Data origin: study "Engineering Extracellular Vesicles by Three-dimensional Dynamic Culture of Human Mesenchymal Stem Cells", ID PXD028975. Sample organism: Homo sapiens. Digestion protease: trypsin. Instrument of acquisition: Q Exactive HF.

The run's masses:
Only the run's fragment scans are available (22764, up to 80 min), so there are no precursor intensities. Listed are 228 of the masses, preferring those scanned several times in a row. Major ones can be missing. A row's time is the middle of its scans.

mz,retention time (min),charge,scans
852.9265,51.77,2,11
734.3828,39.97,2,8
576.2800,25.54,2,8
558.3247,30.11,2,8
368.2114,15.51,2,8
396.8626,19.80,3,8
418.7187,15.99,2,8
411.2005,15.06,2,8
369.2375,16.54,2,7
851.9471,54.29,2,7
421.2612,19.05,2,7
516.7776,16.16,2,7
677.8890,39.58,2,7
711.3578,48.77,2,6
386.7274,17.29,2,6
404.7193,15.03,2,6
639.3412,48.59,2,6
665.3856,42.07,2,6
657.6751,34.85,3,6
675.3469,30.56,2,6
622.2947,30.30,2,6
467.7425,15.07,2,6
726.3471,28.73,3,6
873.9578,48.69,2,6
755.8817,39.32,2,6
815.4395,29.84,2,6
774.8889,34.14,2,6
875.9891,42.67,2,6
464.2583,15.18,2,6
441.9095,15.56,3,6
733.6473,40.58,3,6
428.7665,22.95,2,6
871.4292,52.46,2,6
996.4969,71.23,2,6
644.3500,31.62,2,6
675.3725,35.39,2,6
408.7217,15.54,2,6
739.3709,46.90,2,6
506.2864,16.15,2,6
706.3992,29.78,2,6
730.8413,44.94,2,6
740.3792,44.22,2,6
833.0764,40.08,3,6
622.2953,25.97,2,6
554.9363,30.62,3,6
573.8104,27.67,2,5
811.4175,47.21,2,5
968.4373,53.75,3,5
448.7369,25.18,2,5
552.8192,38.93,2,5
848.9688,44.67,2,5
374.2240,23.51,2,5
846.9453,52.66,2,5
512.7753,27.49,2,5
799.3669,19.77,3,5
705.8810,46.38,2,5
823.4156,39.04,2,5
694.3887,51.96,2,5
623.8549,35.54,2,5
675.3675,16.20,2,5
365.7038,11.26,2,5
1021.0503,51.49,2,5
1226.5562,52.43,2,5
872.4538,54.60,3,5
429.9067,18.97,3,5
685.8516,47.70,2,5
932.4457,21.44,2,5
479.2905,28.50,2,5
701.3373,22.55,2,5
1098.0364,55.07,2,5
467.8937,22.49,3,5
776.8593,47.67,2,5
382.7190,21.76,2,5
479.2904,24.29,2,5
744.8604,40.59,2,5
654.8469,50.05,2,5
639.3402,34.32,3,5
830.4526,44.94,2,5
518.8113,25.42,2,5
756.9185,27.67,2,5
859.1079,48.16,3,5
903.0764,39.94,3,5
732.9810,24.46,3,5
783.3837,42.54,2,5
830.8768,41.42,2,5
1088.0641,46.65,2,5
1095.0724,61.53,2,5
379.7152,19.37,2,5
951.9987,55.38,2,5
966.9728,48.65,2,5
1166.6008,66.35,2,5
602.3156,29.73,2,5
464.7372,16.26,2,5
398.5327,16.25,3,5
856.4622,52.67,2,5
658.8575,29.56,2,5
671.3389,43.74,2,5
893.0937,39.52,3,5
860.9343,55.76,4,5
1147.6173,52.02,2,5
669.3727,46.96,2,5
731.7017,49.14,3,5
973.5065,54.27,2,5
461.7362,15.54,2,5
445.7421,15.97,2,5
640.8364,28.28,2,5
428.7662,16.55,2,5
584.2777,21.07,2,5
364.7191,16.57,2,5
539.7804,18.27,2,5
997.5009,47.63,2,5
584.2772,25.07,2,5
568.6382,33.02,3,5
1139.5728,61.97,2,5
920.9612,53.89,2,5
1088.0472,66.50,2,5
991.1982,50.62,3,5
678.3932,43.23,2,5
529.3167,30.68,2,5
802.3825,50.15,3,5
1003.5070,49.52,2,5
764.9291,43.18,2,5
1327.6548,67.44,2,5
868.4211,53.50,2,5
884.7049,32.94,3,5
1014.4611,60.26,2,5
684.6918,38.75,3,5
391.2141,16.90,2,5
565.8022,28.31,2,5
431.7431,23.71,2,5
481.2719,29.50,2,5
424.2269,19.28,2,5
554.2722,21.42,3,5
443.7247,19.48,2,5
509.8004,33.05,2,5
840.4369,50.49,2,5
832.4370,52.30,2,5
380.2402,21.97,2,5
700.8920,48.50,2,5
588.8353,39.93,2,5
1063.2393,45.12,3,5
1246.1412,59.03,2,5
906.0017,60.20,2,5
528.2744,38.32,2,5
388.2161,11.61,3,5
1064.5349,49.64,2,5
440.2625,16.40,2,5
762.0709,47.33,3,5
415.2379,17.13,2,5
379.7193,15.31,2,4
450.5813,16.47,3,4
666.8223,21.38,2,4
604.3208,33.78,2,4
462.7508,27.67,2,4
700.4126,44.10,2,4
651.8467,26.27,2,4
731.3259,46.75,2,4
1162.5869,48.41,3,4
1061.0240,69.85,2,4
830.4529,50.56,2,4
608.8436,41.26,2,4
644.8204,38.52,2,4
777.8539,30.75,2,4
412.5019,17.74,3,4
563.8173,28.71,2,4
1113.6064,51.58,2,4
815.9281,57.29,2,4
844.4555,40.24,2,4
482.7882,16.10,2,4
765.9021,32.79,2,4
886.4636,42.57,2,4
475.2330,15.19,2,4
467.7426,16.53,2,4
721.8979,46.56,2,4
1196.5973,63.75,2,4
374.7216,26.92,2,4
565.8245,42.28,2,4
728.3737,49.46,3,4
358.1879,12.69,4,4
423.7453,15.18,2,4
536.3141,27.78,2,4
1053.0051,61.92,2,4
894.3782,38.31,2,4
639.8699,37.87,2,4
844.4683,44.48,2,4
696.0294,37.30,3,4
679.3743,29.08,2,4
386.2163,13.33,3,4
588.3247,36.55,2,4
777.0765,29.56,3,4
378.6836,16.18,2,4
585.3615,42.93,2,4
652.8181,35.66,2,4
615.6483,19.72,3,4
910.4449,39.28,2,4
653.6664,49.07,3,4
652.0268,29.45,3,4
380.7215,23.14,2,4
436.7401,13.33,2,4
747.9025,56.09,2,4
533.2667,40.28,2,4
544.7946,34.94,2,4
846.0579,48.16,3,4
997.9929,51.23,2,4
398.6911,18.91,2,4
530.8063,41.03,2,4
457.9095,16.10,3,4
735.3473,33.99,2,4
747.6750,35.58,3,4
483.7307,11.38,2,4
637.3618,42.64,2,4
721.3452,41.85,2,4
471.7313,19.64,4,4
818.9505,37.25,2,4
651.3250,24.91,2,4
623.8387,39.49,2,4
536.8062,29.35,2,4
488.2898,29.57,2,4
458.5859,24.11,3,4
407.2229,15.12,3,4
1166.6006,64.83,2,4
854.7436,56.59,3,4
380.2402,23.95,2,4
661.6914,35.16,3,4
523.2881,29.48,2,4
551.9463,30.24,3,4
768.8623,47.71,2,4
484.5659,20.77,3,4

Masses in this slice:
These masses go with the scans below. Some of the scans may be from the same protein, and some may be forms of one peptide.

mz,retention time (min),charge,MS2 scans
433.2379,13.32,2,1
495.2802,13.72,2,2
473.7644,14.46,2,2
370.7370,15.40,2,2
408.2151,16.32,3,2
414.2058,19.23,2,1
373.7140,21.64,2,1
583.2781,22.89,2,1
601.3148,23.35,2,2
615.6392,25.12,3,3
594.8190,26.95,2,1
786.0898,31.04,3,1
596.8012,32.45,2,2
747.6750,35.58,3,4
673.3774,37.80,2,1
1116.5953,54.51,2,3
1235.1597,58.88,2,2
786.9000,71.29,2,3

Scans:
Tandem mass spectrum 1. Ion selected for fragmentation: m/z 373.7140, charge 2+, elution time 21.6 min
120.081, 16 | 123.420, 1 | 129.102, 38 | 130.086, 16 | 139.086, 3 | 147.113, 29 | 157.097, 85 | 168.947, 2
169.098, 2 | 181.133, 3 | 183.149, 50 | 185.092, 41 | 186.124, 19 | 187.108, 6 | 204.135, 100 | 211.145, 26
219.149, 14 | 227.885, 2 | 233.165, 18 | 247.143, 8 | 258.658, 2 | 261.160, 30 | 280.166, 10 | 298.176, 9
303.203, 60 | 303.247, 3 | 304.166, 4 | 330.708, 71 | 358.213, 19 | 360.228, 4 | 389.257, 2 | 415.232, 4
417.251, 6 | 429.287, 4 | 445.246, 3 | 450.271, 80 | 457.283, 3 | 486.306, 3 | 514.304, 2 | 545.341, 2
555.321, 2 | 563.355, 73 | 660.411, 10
Identified fragments:
immonium F	120.081
y1-H2O	129.102
y1-NH3	130.086
y1	147.113
y2-H2O	186.124
y2-NH3	187.108
y2	204.135
a2	233.165
b2	261.160
y4	358.213
Candidate: FLQPGGK (prob. 85%); else LFQGPGK (prob. 10%)
More than one peptide fits the precursor and some of the fragments.
Source protein: Talin-1 (TLN1, Q9Y490)

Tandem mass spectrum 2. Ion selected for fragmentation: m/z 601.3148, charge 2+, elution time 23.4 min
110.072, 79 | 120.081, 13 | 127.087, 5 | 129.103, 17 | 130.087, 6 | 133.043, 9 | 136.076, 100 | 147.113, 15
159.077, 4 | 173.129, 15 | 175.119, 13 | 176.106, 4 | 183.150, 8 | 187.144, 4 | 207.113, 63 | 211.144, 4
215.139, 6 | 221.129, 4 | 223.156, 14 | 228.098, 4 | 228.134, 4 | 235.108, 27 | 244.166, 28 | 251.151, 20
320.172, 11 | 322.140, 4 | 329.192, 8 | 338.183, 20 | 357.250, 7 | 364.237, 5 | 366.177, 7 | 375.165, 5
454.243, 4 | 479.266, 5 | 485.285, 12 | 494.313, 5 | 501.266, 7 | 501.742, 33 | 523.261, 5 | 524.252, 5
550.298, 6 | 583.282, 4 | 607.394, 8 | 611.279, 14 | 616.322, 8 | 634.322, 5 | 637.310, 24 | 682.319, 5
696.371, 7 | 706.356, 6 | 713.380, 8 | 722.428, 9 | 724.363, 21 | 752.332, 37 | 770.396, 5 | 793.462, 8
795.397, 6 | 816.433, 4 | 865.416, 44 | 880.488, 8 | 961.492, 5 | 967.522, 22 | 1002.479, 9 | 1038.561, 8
Identified fragments:
immonium H	110.072
immonium Y	136.076
y1	175.119
a2	207.113
b2	235.108
b3	322.140
y7	880.488
y8	967.522
y9	1038.561
Candidate: YASINAHRNR (prob. 90%)
Source protein: Tau-tubulin kinase 2 (TTBK2, Q6IQ55)

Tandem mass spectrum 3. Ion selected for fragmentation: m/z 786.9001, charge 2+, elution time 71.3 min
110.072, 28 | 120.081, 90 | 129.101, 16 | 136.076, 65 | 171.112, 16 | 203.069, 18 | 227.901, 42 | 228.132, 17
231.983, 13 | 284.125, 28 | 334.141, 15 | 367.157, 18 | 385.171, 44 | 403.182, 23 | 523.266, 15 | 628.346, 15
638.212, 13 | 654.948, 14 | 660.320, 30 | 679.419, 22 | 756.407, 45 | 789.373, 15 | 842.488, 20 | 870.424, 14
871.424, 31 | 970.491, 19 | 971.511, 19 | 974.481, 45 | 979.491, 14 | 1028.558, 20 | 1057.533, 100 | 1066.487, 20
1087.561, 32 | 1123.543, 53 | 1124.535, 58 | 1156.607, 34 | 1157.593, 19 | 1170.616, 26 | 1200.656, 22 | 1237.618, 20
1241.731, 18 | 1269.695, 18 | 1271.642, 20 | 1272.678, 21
Identified fragments:
immonium Y	136.076
b2	203.069
b3-H2O	284.125
b4-H2O	385.171
b4	403.182
y6	756.407
y7	871.424
y8	970.491
y9	1057.533
y10	1170.616
y11	1271.642
Candidate: DSVTISVDGVVYYR (prob. 99%)
Source protein: Stomatin (STOM, P27105)

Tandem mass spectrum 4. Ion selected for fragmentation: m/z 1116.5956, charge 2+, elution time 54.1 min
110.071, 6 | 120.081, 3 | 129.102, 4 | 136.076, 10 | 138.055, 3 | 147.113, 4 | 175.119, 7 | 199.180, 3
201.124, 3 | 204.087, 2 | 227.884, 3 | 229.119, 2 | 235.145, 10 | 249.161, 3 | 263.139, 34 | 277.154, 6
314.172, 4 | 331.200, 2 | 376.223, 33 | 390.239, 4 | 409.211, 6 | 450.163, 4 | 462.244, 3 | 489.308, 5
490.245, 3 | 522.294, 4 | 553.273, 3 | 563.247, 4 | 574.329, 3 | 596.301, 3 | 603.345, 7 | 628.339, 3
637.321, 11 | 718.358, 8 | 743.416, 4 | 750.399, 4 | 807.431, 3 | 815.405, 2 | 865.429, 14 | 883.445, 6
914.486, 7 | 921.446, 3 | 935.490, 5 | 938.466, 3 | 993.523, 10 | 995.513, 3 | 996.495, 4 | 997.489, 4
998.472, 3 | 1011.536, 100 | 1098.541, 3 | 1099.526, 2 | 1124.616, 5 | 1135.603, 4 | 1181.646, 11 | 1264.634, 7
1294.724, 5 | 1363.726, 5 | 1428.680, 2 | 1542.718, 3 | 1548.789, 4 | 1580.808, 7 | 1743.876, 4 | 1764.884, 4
Identified fragments:
y1-H2O	129.102
immonium Y	136.076
y1	147.113
int DL-CO	201.124
int DL	229.119
a2	235.145
int YL-CO	249.161
b2	263.139
int YL	277.154
b3	376.223
int YLI	390.239
int PPVD	409.211
int YGND	450.163
b4	489.308
y4	490.245
int PPVDL	522.294
y5	603.345
int PPVDLD	637.321
y6	718.358
y8	914.486
b8-NH3	921.446
b8	938.466
y9-H2O	993.523
y9	1011.536
y10	1124.616
y11	1181.646
y12	1294.724
y15	1580.808
y16	1743.876
Candidate: VYLIYGNDLGLPPVDLDLDK (prob. 99%)
Source protein: Phosphatidylinositol-glycan-specific phospholipase D (GPLD1, P80108)

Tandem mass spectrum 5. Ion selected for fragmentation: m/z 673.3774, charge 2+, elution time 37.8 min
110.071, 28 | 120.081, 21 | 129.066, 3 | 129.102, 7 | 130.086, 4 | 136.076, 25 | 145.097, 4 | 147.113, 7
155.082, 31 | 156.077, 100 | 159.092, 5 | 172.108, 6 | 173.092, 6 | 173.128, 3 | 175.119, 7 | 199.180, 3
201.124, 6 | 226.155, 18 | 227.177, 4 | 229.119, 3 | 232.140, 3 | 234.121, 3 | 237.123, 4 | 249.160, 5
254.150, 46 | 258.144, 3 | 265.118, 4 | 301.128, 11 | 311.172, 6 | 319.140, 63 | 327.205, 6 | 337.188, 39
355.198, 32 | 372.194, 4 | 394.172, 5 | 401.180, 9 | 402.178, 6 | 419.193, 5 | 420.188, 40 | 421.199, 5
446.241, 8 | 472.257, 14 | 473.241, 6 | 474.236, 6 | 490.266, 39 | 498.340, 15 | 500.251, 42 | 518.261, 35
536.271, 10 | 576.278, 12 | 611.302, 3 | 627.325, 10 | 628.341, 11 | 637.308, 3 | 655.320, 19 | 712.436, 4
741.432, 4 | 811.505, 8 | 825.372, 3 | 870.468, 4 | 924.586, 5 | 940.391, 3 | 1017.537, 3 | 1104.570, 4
Identified fragments:
immonium Y	136.076
y1	175.119
y4	498.340
y6	712.436
y7	811.505
y8	924.586
Candidate: SGGGYIVVDPILR (prob. 90%)
Source protein: Glycogen debranching enzyme (AGL, P35573)

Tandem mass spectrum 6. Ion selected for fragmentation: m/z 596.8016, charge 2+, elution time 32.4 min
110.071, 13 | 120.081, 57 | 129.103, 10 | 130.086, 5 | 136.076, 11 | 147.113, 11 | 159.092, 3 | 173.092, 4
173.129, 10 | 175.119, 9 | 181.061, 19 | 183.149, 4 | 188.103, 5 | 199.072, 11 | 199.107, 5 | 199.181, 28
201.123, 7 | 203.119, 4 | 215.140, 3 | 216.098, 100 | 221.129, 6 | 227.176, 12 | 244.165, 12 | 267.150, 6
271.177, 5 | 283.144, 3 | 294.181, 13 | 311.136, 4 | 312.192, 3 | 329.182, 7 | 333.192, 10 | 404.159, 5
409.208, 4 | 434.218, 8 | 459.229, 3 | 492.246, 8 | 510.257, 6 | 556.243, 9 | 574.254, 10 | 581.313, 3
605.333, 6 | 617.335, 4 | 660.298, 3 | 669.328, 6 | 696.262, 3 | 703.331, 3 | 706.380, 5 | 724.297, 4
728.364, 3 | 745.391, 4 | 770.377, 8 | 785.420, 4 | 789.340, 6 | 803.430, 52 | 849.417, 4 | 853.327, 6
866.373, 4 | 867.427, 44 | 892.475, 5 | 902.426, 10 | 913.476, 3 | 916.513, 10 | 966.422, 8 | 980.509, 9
Identified fragments:
y1-H2O	129.103
y1-NH3	130.086
y1	147.113
immonium W	159.092
a2	199.181
b2	227.176
y2	333.192
y5-CH4SO	660.298
y5	724.297
y6-CH4SO	789.340
y7-CH4SO	902.426
y7	966.422
Candidate: LLIEM[Oxidation]EDWK (prob. 85%)
Source protein: Fibrinogen beta chain (FGB, P02675)

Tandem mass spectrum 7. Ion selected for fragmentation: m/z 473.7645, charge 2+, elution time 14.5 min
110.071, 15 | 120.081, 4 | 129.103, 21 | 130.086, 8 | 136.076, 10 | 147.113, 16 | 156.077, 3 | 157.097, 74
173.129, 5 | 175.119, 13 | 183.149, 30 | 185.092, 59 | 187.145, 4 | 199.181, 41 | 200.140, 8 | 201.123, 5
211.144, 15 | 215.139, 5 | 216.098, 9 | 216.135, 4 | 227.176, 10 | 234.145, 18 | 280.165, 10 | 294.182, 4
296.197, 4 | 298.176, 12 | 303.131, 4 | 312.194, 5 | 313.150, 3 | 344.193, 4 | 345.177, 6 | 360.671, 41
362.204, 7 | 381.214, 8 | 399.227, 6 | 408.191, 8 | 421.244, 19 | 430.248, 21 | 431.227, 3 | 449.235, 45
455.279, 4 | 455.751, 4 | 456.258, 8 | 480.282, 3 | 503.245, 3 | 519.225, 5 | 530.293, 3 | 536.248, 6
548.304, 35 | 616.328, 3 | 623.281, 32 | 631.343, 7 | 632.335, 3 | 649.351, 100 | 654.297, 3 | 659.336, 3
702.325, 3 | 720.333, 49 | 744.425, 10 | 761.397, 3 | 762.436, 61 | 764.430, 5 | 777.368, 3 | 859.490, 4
Identified fragments:
y1-H2O	129.103
y1-NH3	130.086
y1	147.113
a2	157.097
int PL-CO	183.149
b2	185.092
int LT-CO	187.145
int PL	211.144
int LT	215.139
b3-H2O	280.165
int PLT-H2O	294.182
b3	298.176
int PLT	312.194
int TDK	345.177
b4-H2O	381.214
b4	399.227
y8-H2O^2	421.244
y8^2	430.248
y5-H2O	530.293
y5	548.304
y6-H2O	631.343
y6	649.351
y7-H2O	744.425
y7	762.436
y8	859.490
Candidate: SPLTGTDKK (prob. 99%)
Source protein: Dynein axonemal heavy chain 1 (DNAH1, Q9P2D7)

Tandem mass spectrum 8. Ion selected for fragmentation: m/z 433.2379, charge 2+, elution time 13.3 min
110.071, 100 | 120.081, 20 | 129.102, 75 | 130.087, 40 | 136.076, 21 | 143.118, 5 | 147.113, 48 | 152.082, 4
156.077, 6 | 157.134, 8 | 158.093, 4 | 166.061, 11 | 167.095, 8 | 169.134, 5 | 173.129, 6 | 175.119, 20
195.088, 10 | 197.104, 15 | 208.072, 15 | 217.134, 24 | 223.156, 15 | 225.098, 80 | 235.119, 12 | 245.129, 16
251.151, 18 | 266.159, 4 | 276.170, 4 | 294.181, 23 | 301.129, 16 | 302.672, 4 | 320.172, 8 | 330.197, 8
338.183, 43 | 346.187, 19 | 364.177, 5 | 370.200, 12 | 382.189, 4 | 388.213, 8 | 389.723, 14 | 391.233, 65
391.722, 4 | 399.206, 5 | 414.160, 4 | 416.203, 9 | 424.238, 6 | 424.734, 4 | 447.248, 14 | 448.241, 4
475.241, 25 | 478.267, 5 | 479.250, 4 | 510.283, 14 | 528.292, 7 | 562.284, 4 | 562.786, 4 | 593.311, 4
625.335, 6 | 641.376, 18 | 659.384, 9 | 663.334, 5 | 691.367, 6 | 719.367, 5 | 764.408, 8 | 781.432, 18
Identified fragments:
immonium H	110.071
immonium F	120.081
y1-H2O	129.102
y1-NH3	130.087
y1	147.113
a2	197.104
int PF-CO	217.134
int HL-CO	223.156
b2	225.098
int HP	235.119
int PF	245.129
int HL	251.151
y2-H2O	276.170
y2	294.181
b3-H2O	320.172
b3	338.183
int HPF	382.189
y6^2	389.723
y3	391.233
a4	447.248
b4	475.241
y4-H2O	510.283
y4	528.292
y5	641.376
a6	691.367
b6	719.367
Candidate: SHLHPFK (prob. 99%)
Source protein: Extracellular sulfatase Sulf-1 (SULF1, Q8IWU6)

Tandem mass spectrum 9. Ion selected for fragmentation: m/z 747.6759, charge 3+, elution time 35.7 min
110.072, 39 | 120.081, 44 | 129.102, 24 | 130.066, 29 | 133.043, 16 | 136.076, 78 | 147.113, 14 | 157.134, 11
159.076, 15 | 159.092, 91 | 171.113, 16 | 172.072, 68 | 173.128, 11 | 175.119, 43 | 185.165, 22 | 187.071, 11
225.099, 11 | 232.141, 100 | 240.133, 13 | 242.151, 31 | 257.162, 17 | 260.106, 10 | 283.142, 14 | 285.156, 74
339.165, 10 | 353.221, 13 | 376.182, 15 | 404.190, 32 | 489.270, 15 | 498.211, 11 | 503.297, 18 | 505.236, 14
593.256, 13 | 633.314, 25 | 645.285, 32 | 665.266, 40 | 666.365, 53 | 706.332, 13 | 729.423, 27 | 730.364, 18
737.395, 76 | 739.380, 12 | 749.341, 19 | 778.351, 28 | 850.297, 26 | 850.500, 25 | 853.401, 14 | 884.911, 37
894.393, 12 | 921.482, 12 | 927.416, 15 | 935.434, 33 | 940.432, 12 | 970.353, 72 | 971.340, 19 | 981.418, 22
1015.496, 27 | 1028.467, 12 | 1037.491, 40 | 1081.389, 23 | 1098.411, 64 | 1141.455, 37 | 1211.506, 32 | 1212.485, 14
Identified fragments:
immonium H	110.072
immonium F	120.081
immonium C(cam)	133.043
immonium Y	136.076
y1	175.119
b2	225.099
int PGQ	283.142
b4	498.211
y5	593.256
b5	645.285
y6	706.332
y7	853.401
b8	927.416
y8	940.432
b17-H2O^2	981.418
y9	1037.491
Candidate: HSC[Carbamidomethyl]IFPGQYNPSFISDESR (prob. 99%)
Source protein: Protein HEG homolog 1 (HEG1, Q9ULI3)

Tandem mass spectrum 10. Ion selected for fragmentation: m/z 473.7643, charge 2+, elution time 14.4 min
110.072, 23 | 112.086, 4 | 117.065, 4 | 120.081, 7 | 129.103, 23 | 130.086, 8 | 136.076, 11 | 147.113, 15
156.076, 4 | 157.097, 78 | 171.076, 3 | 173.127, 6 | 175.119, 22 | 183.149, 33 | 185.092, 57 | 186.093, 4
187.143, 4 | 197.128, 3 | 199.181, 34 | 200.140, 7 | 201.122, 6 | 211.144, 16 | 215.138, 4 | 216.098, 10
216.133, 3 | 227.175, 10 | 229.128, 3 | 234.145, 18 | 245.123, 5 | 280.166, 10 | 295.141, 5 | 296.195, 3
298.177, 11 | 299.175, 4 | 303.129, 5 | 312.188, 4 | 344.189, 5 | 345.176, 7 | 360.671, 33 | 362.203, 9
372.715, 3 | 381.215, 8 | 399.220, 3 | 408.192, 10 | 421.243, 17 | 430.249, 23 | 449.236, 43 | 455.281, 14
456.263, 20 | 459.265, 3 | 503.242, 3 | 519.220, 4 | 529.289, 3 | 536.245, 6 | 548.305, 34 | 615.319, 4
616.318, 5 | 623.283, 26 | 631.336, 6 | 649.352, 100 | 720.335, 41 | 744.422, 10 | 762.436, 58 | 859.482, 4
Same precursor as scan 7 and at about the same time. Shared peaks include scan 7's b3, b4, y1, y5, y6, y7, y8 and y8^2.
Identified fragments:
y1-H2O	129.103
y1-NH3	130.086
y1	147.113
a2	157.097
int PL-CO	183.149
b2	185.092
b2 iso1	186.093
int LT-CO	187.143
int LT-H2O	197.128
int PL	211.144
int LT	215.138
b3-H2O	280.166
b3	298.177
int TDK	345.176
y7-H2O^2	372.715
b4-H2O	381.215
b4	399.220
y8-H2O^2	421.243
y8^2	430.249
y5	548.305
y6-H2O	631.336
y6	649.352
y7-H2O	744.422
y7	762.436
y8	859.482
Candidate: SPLTGTDKK (prob. 98%)
Source protein: Dynein axonemal heavy chain 1 (DNAH1, Q9P2D7)

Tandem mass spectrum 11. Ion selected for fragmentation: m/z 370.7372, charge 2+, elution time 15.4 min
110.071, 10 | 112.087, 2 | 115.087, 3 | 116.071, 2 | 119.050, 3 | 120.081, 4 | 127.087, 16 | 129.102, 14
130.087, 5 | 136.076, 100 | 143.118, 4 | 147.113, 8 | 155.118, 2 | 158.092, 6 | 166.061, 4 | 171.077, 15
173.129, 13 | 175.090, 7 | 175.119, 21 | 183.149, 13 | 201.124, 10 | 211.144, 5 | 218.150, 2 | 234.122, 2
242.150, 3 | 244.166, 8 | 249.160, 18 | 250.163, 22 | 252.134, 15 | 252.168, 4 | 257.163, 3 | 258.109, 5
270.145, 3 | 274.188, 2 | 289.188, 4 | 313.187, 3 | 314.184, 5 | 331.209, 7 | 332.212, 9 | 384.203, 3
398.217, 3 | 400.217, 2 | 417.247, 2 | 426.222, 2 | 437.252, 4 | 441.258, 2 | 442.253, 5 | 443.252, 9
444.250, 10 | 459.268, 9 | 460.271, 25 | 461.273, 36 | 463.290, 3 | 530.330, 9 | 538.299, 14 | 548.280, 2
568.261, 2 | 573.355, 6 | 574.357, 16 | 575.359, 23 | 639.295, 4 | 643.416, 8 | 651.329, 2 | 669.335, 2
Identified fragments:
y1-H2O	129.102
y1-NH3	130.087
y1	147.113
a2	183.149
y2-NH3	201.124
b2	211.144
y2	218.150
y3	289.188
y4-NH3	400.217
y4	417.247
y5	530.330
y6	643.416
Candidate: PLLQAAK (prob. 90%)
Source protein: Talin-1 (TLN1, Q9Y490) (or a close relative)

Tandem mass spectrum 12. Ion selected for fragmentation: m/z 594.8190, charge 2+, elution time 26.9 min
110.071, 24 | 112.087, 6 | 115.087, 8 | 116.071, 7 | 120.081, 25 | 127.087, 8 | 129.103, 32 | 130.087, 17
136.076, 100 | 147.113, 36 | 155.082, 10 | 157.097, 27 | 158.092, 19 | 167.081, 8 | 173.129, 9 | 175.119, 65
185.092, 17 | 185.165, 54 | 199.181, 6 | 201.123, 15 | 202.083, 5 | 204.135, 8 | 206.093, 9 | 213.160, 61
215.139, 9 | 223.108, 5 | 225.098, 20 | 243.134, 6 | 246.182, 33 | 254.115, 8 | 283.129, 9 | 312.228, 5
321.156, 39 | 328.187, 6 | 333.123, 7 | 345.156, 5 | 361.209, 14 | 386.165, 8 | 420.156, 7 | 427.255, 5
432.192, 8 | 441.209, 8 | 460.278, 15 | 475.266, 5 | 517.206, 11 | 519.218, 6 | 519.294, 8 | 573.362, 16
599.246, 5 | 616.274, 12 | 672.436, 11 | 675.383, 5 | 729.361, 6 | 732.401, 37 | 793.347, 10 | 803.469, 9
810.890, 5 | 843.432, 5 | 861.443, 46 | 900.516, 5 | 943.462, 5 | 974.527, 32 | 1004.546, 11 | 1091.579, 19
Identified fragments:
y1-H2O	129.103
y1-NH3	130.087
y1	147.113
a2	157.097
b2-H2O	167.081
b2	185.092
y2	246.182
b3-H2O	254.115
int VIV	312.228
int IVD	328.187
int SNM	333.123
y3	361.209
b4	386.165
int VIVD	427.255
int SNMV	432.192
y4	460.278
b5	517.206
y5	573.362
b6-NH3	599.246
b6	616.274
y6	672.436
b7	729.361
y7	803.469
b9	943.462
y9	1004.546
Candidate: P[Oxidation]ASNMVIVDVK (prob. 99%)
Source protein: Pregnancy zone protein (PZP, P20742)

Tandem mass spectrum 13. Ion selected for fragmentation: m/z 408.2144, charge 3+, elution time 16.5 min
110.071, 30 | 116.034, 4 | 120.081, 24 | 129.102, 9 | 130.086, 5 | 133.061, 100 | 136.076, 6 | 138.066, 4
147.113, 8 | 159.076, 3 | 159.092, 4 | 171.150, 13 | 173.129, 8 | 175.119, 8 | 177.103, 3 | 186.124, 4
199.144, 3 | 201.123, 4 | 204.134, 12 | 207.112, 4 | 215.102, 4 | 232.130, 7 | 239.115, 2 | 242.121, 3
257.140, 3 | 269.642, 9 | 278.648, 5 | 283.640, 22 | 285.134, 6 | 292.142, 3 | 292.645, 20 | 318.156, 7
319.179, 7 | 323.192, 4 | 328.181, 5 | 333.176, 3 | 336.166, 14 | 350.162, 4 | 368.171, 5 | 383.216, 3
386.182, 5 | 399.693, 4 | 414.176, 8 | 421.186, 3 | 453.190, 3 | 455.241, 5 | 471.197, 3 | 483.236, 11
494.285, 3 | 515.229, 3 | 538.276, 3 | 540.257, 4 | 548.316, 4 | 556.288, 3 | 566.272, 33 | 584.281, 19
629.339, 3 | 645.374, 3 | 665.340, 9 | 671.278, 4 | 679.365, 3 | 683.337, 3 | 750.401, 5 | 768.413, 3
Identified fragments: no assignments
Candidate: no confident match

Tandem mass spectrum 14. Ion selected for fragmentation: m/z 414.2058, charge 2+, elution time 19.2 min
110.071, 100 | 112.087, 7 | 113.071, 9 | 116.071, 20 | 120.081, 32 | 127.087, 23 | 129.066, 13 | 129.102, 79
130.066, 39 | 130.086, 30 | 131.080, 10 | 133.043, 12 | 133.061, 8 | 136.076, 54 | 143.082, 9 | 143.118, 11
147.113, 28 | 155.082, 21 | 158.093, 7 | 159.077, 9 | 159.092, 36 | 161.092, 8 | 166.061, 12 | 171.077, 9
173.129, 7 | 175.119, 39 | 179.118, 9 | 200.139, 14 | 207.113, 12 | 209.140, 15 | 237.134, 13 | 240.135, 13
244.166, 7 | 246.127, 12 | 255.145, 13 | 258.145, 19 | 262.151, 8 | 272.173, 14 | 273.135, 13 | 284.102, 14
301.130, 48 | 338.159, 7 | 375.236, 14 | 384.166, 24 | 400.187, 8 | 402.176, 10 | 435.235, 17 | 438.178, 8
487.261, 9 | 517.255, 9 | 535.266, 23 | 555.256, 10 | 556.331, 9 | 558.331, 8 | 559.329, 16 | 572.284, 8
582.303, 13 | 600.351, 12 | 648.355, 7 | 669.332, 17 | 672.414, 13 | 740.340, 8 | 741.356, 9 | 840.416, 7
Identified fragments:
immonium R-NH3	112.087
immonium F	120.081
a2	131.080
immonium Y	136.076
y1-NH3	158.093
b2	159.077
y1	175.119
y2-NH3	255.145
y2	272.173
y3	435.235
y4	582.303
y5	669.332
Candidate: ASSFYPR (prob. 99%)
Source protein: MHC class I polypeptide-related sequence B (MICB, Q29980)

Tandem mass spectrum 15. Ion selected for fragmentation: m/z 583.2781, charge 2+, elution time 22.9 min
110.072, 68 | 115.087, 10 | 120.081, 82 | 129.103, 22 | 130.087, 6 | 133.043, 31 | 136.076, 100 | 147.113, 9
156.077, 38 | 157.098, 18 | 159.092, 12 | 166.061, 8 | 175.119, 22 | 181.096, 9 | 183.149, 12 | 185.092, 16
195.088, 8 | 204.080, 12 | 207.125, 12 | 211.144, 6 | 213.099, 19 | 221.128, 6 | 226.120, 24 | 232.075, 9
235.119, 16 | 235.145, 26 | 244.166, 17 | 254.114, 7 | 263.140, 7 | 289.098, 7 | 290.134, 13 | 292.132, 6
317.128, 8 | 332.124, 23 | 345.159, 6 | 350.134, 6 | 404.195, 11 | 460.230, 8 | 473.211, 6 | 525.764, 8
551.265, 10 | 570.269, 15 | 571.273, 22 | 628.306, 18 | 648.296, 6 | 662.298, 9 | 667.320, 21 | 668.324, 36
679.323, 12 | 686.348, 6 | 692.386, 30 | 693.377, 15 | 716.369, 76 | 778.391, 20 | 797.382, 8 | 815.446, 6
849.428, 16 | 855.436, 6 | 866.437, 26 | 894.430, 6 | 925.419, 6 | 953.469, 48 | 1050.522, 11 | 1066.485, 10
Identified fragments:
immonium F	120.081
a2	129.103
y1-NH3	130.087
immonium C(cam)	133.043
y1	147.113
b2	157.098
y2	244.166
int GC[Carbamidomethyl]A	289.098
b3	317.128
y3	404.195
y4	551.265
y5-NH3	662.298
y5	679.323
y6	778.391
y7	849.428
y9	1066.485
Candidate: VGC[Carbamidomethyl]AVQFC[Carbamidomethyl]PK (prob. 99%)
Source protein: Glioma pathogenesis-related protein 1 (GLIPR1, P48060)

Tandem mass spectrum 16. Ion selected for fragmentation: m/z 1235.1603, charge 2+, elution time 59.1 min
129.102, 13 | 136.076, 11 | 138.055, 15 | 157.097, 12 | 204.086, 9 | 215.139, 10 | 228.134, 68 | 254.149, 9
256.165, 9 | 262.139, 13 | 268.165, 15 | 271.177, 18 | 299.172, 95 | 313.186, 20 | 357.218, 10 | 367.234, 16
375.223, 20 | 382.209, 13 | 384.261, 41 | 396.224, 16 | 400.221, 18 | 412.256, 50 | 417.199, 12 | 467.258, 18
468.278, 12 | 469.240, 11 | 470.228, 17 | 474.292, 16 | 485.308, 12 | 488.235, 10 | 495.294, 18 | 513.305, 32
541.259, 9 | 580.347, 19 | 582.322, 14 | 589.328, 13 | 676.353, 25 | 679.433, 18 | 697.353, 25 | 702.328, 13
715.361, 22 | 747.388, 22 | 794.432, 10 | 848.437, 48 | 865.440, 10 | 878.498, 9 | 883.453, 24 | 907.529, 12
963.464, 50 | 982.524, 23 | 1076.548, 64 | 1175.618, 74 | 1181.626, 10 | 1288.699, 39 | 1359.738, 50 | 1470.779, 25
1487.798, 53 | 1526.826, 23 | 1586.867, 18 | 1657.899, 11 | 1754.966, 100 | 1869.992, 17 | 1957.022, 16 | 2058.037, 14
Identified fragments:
a2	129.102
b2	157.097
int LT	215.139
b3	228.134
int AAL	256.165
y2	262.139
int PAV	268.165
a4	271.177
b4	299.172
int QAI	313.186
y3-H2O	357.218
y3	375.223
a5	384.261
int PAVQ	396.224
b5	412.256
int LTSD	417.199
int PAVQA	467.258
y4	474.292
a6	485.308
b6-H2O	495.294
b6	513.305
int PAVQAI	580.347
b7-H2O	582.322
y6	676.353
b8-H2O	697.353
b8	715.361
y7	747.388
y8	848.437
b10-H2O	865.440
b10	883.453
y9	963.464
b11	982.524
y10	1076.548
y11	1175.618
b13	1181.626
y12	1288.699
y13	1359.738
y14-NH3	1470.779
y14	1487.798
y15	1586.867
y16	1657.899
y17	1754.966
y18	1869.992
y19	1957.022
Candidate: GVAALTSDPAVQAIVLDTASDVLDK (prob. 99%)
Source protein: Talin-1 (TLN1, Q9Y490)

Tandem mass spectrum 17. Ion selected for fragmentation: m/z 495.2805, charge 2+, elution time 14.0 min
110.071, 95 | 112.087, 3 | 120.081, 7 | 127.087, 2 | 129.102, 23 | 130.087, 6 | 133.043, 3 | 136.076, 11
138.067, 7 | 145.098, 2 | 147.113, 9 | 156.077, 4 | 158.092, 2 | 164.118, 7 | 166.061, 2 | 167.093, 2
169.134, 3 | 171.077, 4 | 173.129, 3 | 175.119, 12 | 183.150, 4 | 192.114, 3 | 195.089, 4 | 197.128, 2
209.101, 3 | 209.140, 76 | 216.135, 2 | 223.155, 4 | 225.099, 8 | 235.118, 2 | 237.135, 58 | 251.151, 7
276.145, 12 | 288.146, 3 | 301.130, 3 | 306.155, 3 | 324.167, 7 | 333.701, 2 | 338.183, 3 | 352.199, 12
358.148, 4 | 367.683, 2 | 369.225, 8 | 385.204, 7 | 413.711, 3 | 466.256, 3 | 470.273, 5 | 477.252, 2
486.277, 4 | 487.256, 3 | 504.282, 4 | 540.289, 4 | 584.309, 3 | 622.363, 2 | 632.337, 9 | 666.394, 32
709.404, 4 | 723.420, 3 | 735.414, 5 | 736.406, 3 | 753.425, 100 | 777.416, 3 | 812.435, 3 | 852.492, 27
Identified fragments:
immonium H	110.071
immonium R-NH3	112.087
y1-NH3	158.092
int PV-CO	169.134
y1	175.119
int PV	197.128
a2	209.140
b2	237.135
b3-H2O	306.155
b3	324.167
y6^2	333.701
y3-NH3	352.199
y3	369.225
y4	470.273
p-H2O^2	486.277
y6	666.394
y7-H2O	735.414
y7-NH3	736.406
y7	753.425
y8	852.492
Candidate: HVSPVTPPR (prob. 99%)
Source protein: Disintegrin and metalloproteinase domain-containing protein 9 (ADAM9, Q13443)

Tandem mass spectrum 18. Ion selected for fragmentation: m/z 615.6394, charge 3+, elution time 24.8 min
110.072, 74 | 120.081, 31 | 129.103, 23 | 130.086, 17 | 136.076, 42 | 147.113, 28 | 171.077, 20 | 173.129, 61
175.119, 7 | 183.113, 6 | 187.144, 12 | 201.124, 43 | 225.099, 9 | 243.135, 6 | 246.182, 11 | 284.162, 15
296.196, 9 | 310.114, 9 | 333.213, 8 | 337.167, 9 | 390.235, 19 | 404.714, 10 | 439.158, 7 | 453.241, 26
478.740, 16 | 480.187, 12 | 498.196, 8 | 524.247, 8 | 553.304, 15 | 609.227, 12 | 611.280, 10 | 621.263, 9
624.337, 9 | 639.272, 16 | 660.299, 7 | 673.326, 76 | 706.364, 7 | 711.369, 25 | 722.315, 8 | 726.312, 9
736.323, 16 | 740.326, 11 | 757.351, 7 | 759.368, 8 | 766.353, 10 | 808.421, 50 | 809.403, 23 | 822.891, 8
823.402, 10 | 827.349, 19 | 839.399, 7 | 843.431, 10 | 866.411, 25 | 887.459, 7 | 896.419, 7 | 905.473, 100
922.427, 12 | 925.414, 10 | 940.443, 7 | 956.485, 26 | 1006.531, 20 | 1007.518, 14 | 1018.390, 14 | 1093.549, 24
Identified fragments:
immonium H	110.072
y1-H2O	129.103
y1-NH3	130.086
immonium Y	136.076
y1	147.113
a2	173.129
b2-H2O	183.113
b2	201.124
int HS	225.099
int LE	243.135
y2	246.182
b3-H2O	296.196
int GDH	310.114
y3	333.213
y4	390.235
y8^2	404.714
int EGDH	439.158
y9^2	453.241
y5	553.304
y6	624.337
y13^2	673.326
y7	711.369
y15-H2O^2	757.351
y15^2	766.353
y8	808.421
y16^2	822.891
b8	839.399
y17^2	866.411
y9-H2O	887.459
y9	905.473
b9-H2O	922.427
b9	940.443
y10	1006.531
y11	1093.549
Candidate: LSLEGDHSTPPSAYGSVK (prob. 99%)
Source protein: Annexin A2 (ANXA2, P07355) (or a close relative)

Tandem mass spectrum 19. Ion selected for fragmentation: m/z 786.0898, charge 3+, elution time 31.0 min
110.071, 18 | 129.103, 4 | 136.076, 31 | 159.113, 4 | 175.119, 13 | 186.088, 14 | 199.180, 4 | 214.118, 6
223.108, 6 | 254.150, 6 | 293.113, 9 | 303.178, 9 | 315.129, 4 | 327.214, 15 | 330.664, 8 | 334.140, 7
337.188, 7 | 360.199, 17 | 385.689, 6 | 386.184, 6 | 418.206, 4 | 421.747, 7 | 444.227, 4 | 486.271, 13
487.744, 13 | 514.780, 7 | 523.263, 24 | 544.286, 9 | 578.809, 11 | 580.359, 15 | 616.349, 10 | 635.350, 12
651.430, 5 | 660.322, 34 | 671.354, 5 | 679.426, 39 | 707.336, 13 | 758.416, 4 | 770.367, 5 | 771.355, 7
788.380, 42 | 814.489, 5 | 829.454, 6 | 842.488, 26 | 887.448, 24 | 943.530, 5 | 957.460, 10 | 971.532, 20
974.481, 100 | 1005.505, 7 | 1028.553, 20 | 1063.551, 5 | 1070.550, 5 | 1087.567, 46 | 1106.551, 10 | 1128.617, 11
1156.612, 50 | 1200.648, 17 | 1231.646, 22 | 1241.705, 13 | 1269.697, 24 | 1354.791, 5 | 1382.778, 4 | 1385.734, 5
Identified fragments:
y1	175.119
y2	303.178
y8^2	487.744
y9^2	544.286
b11^2	578.809
b12^2	635.350
y8-NH3	957.460
y8	974.481
y9-NH3	1070.550
y9	1087.567
b11	1156.612
y10	1200.648
a12	1241.705
b12	1269.697
a13	1354.791
b13	1382.778
Candidate: TKGVDEVTIVNILTNRS[Formyl]NAQR (prob. 30%); else TKGVDEVTIVNILT[Formyl]NRSNAQR (prob. 10%)
Same sequence; the site is what is uncertain.
Source protein: Annexin A2 (ANXA2, P07355), if the peptide is right

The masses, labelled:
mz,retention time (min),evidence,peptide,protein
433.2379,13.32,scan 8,SHLHPFK,SULF1
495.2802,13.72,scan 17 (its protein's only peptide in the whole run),HVSPVTPPR,ADAM9 (rests on one peptide)
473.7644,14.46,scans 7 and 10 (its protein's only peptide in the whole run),SPLTGTDKK,DNAH1 (rests on one peptide)
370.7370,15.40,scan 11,PLLQAAK,TLN1 (or a close relative)
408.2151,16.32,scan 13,unlabelled,-
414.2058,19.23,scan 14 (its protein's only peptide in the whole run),ASSFYPR,MICB (rests on one peptide)
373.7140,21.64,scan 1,FLQPGGK,TLN1
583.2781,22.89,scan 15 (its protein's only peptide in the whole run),VGC[Carbamidomethyl]AVQFC[Carbamidomethyl]PK,GLIPR1 (rests on one peptide)
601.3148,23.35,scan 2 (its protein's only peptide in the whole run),YASINAHRNR,TTBK2 (rests on one peptide)
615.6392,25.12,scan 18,LSLEGDHSTPPSAYGSVK,ANXA2 (or a close relative)
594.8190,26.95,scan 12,P[Oxidation]ASNMVIVDVK,PZP
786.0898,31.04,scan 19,TKGVDEVTIVNILTNRS[Formyl]NAQR (only a guess),"ANXA2, if the peptide is right"
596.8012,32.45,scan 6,LLIEM[Oxidation]EDWK,FGB
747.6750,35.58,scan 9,HSC[Carbamidomethyl]IFPGQYNPSFISDESR,HEG1
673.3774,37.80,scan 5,SGGGYIVVDPILR,AGL
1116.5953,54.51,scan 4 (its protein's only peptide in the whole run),VYLIYGNDLGLPPVDLDLDK,GPLD1 (rests on one peptide)
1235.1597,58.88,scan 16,GVAALTSDPAVQAIVLDTASDVLDK,TLN1
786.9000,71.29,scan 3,DSVTISVDGVVYYR,STOM

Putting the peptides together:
- Scans 1, 11 and 16: 3 peptides of Talin-1 (TLN1, Q9Y490). These scans cover residues 607-613, 993-999 and 1137-1161 of its 2541 residues. 1 of the peptides could also come from a close relative.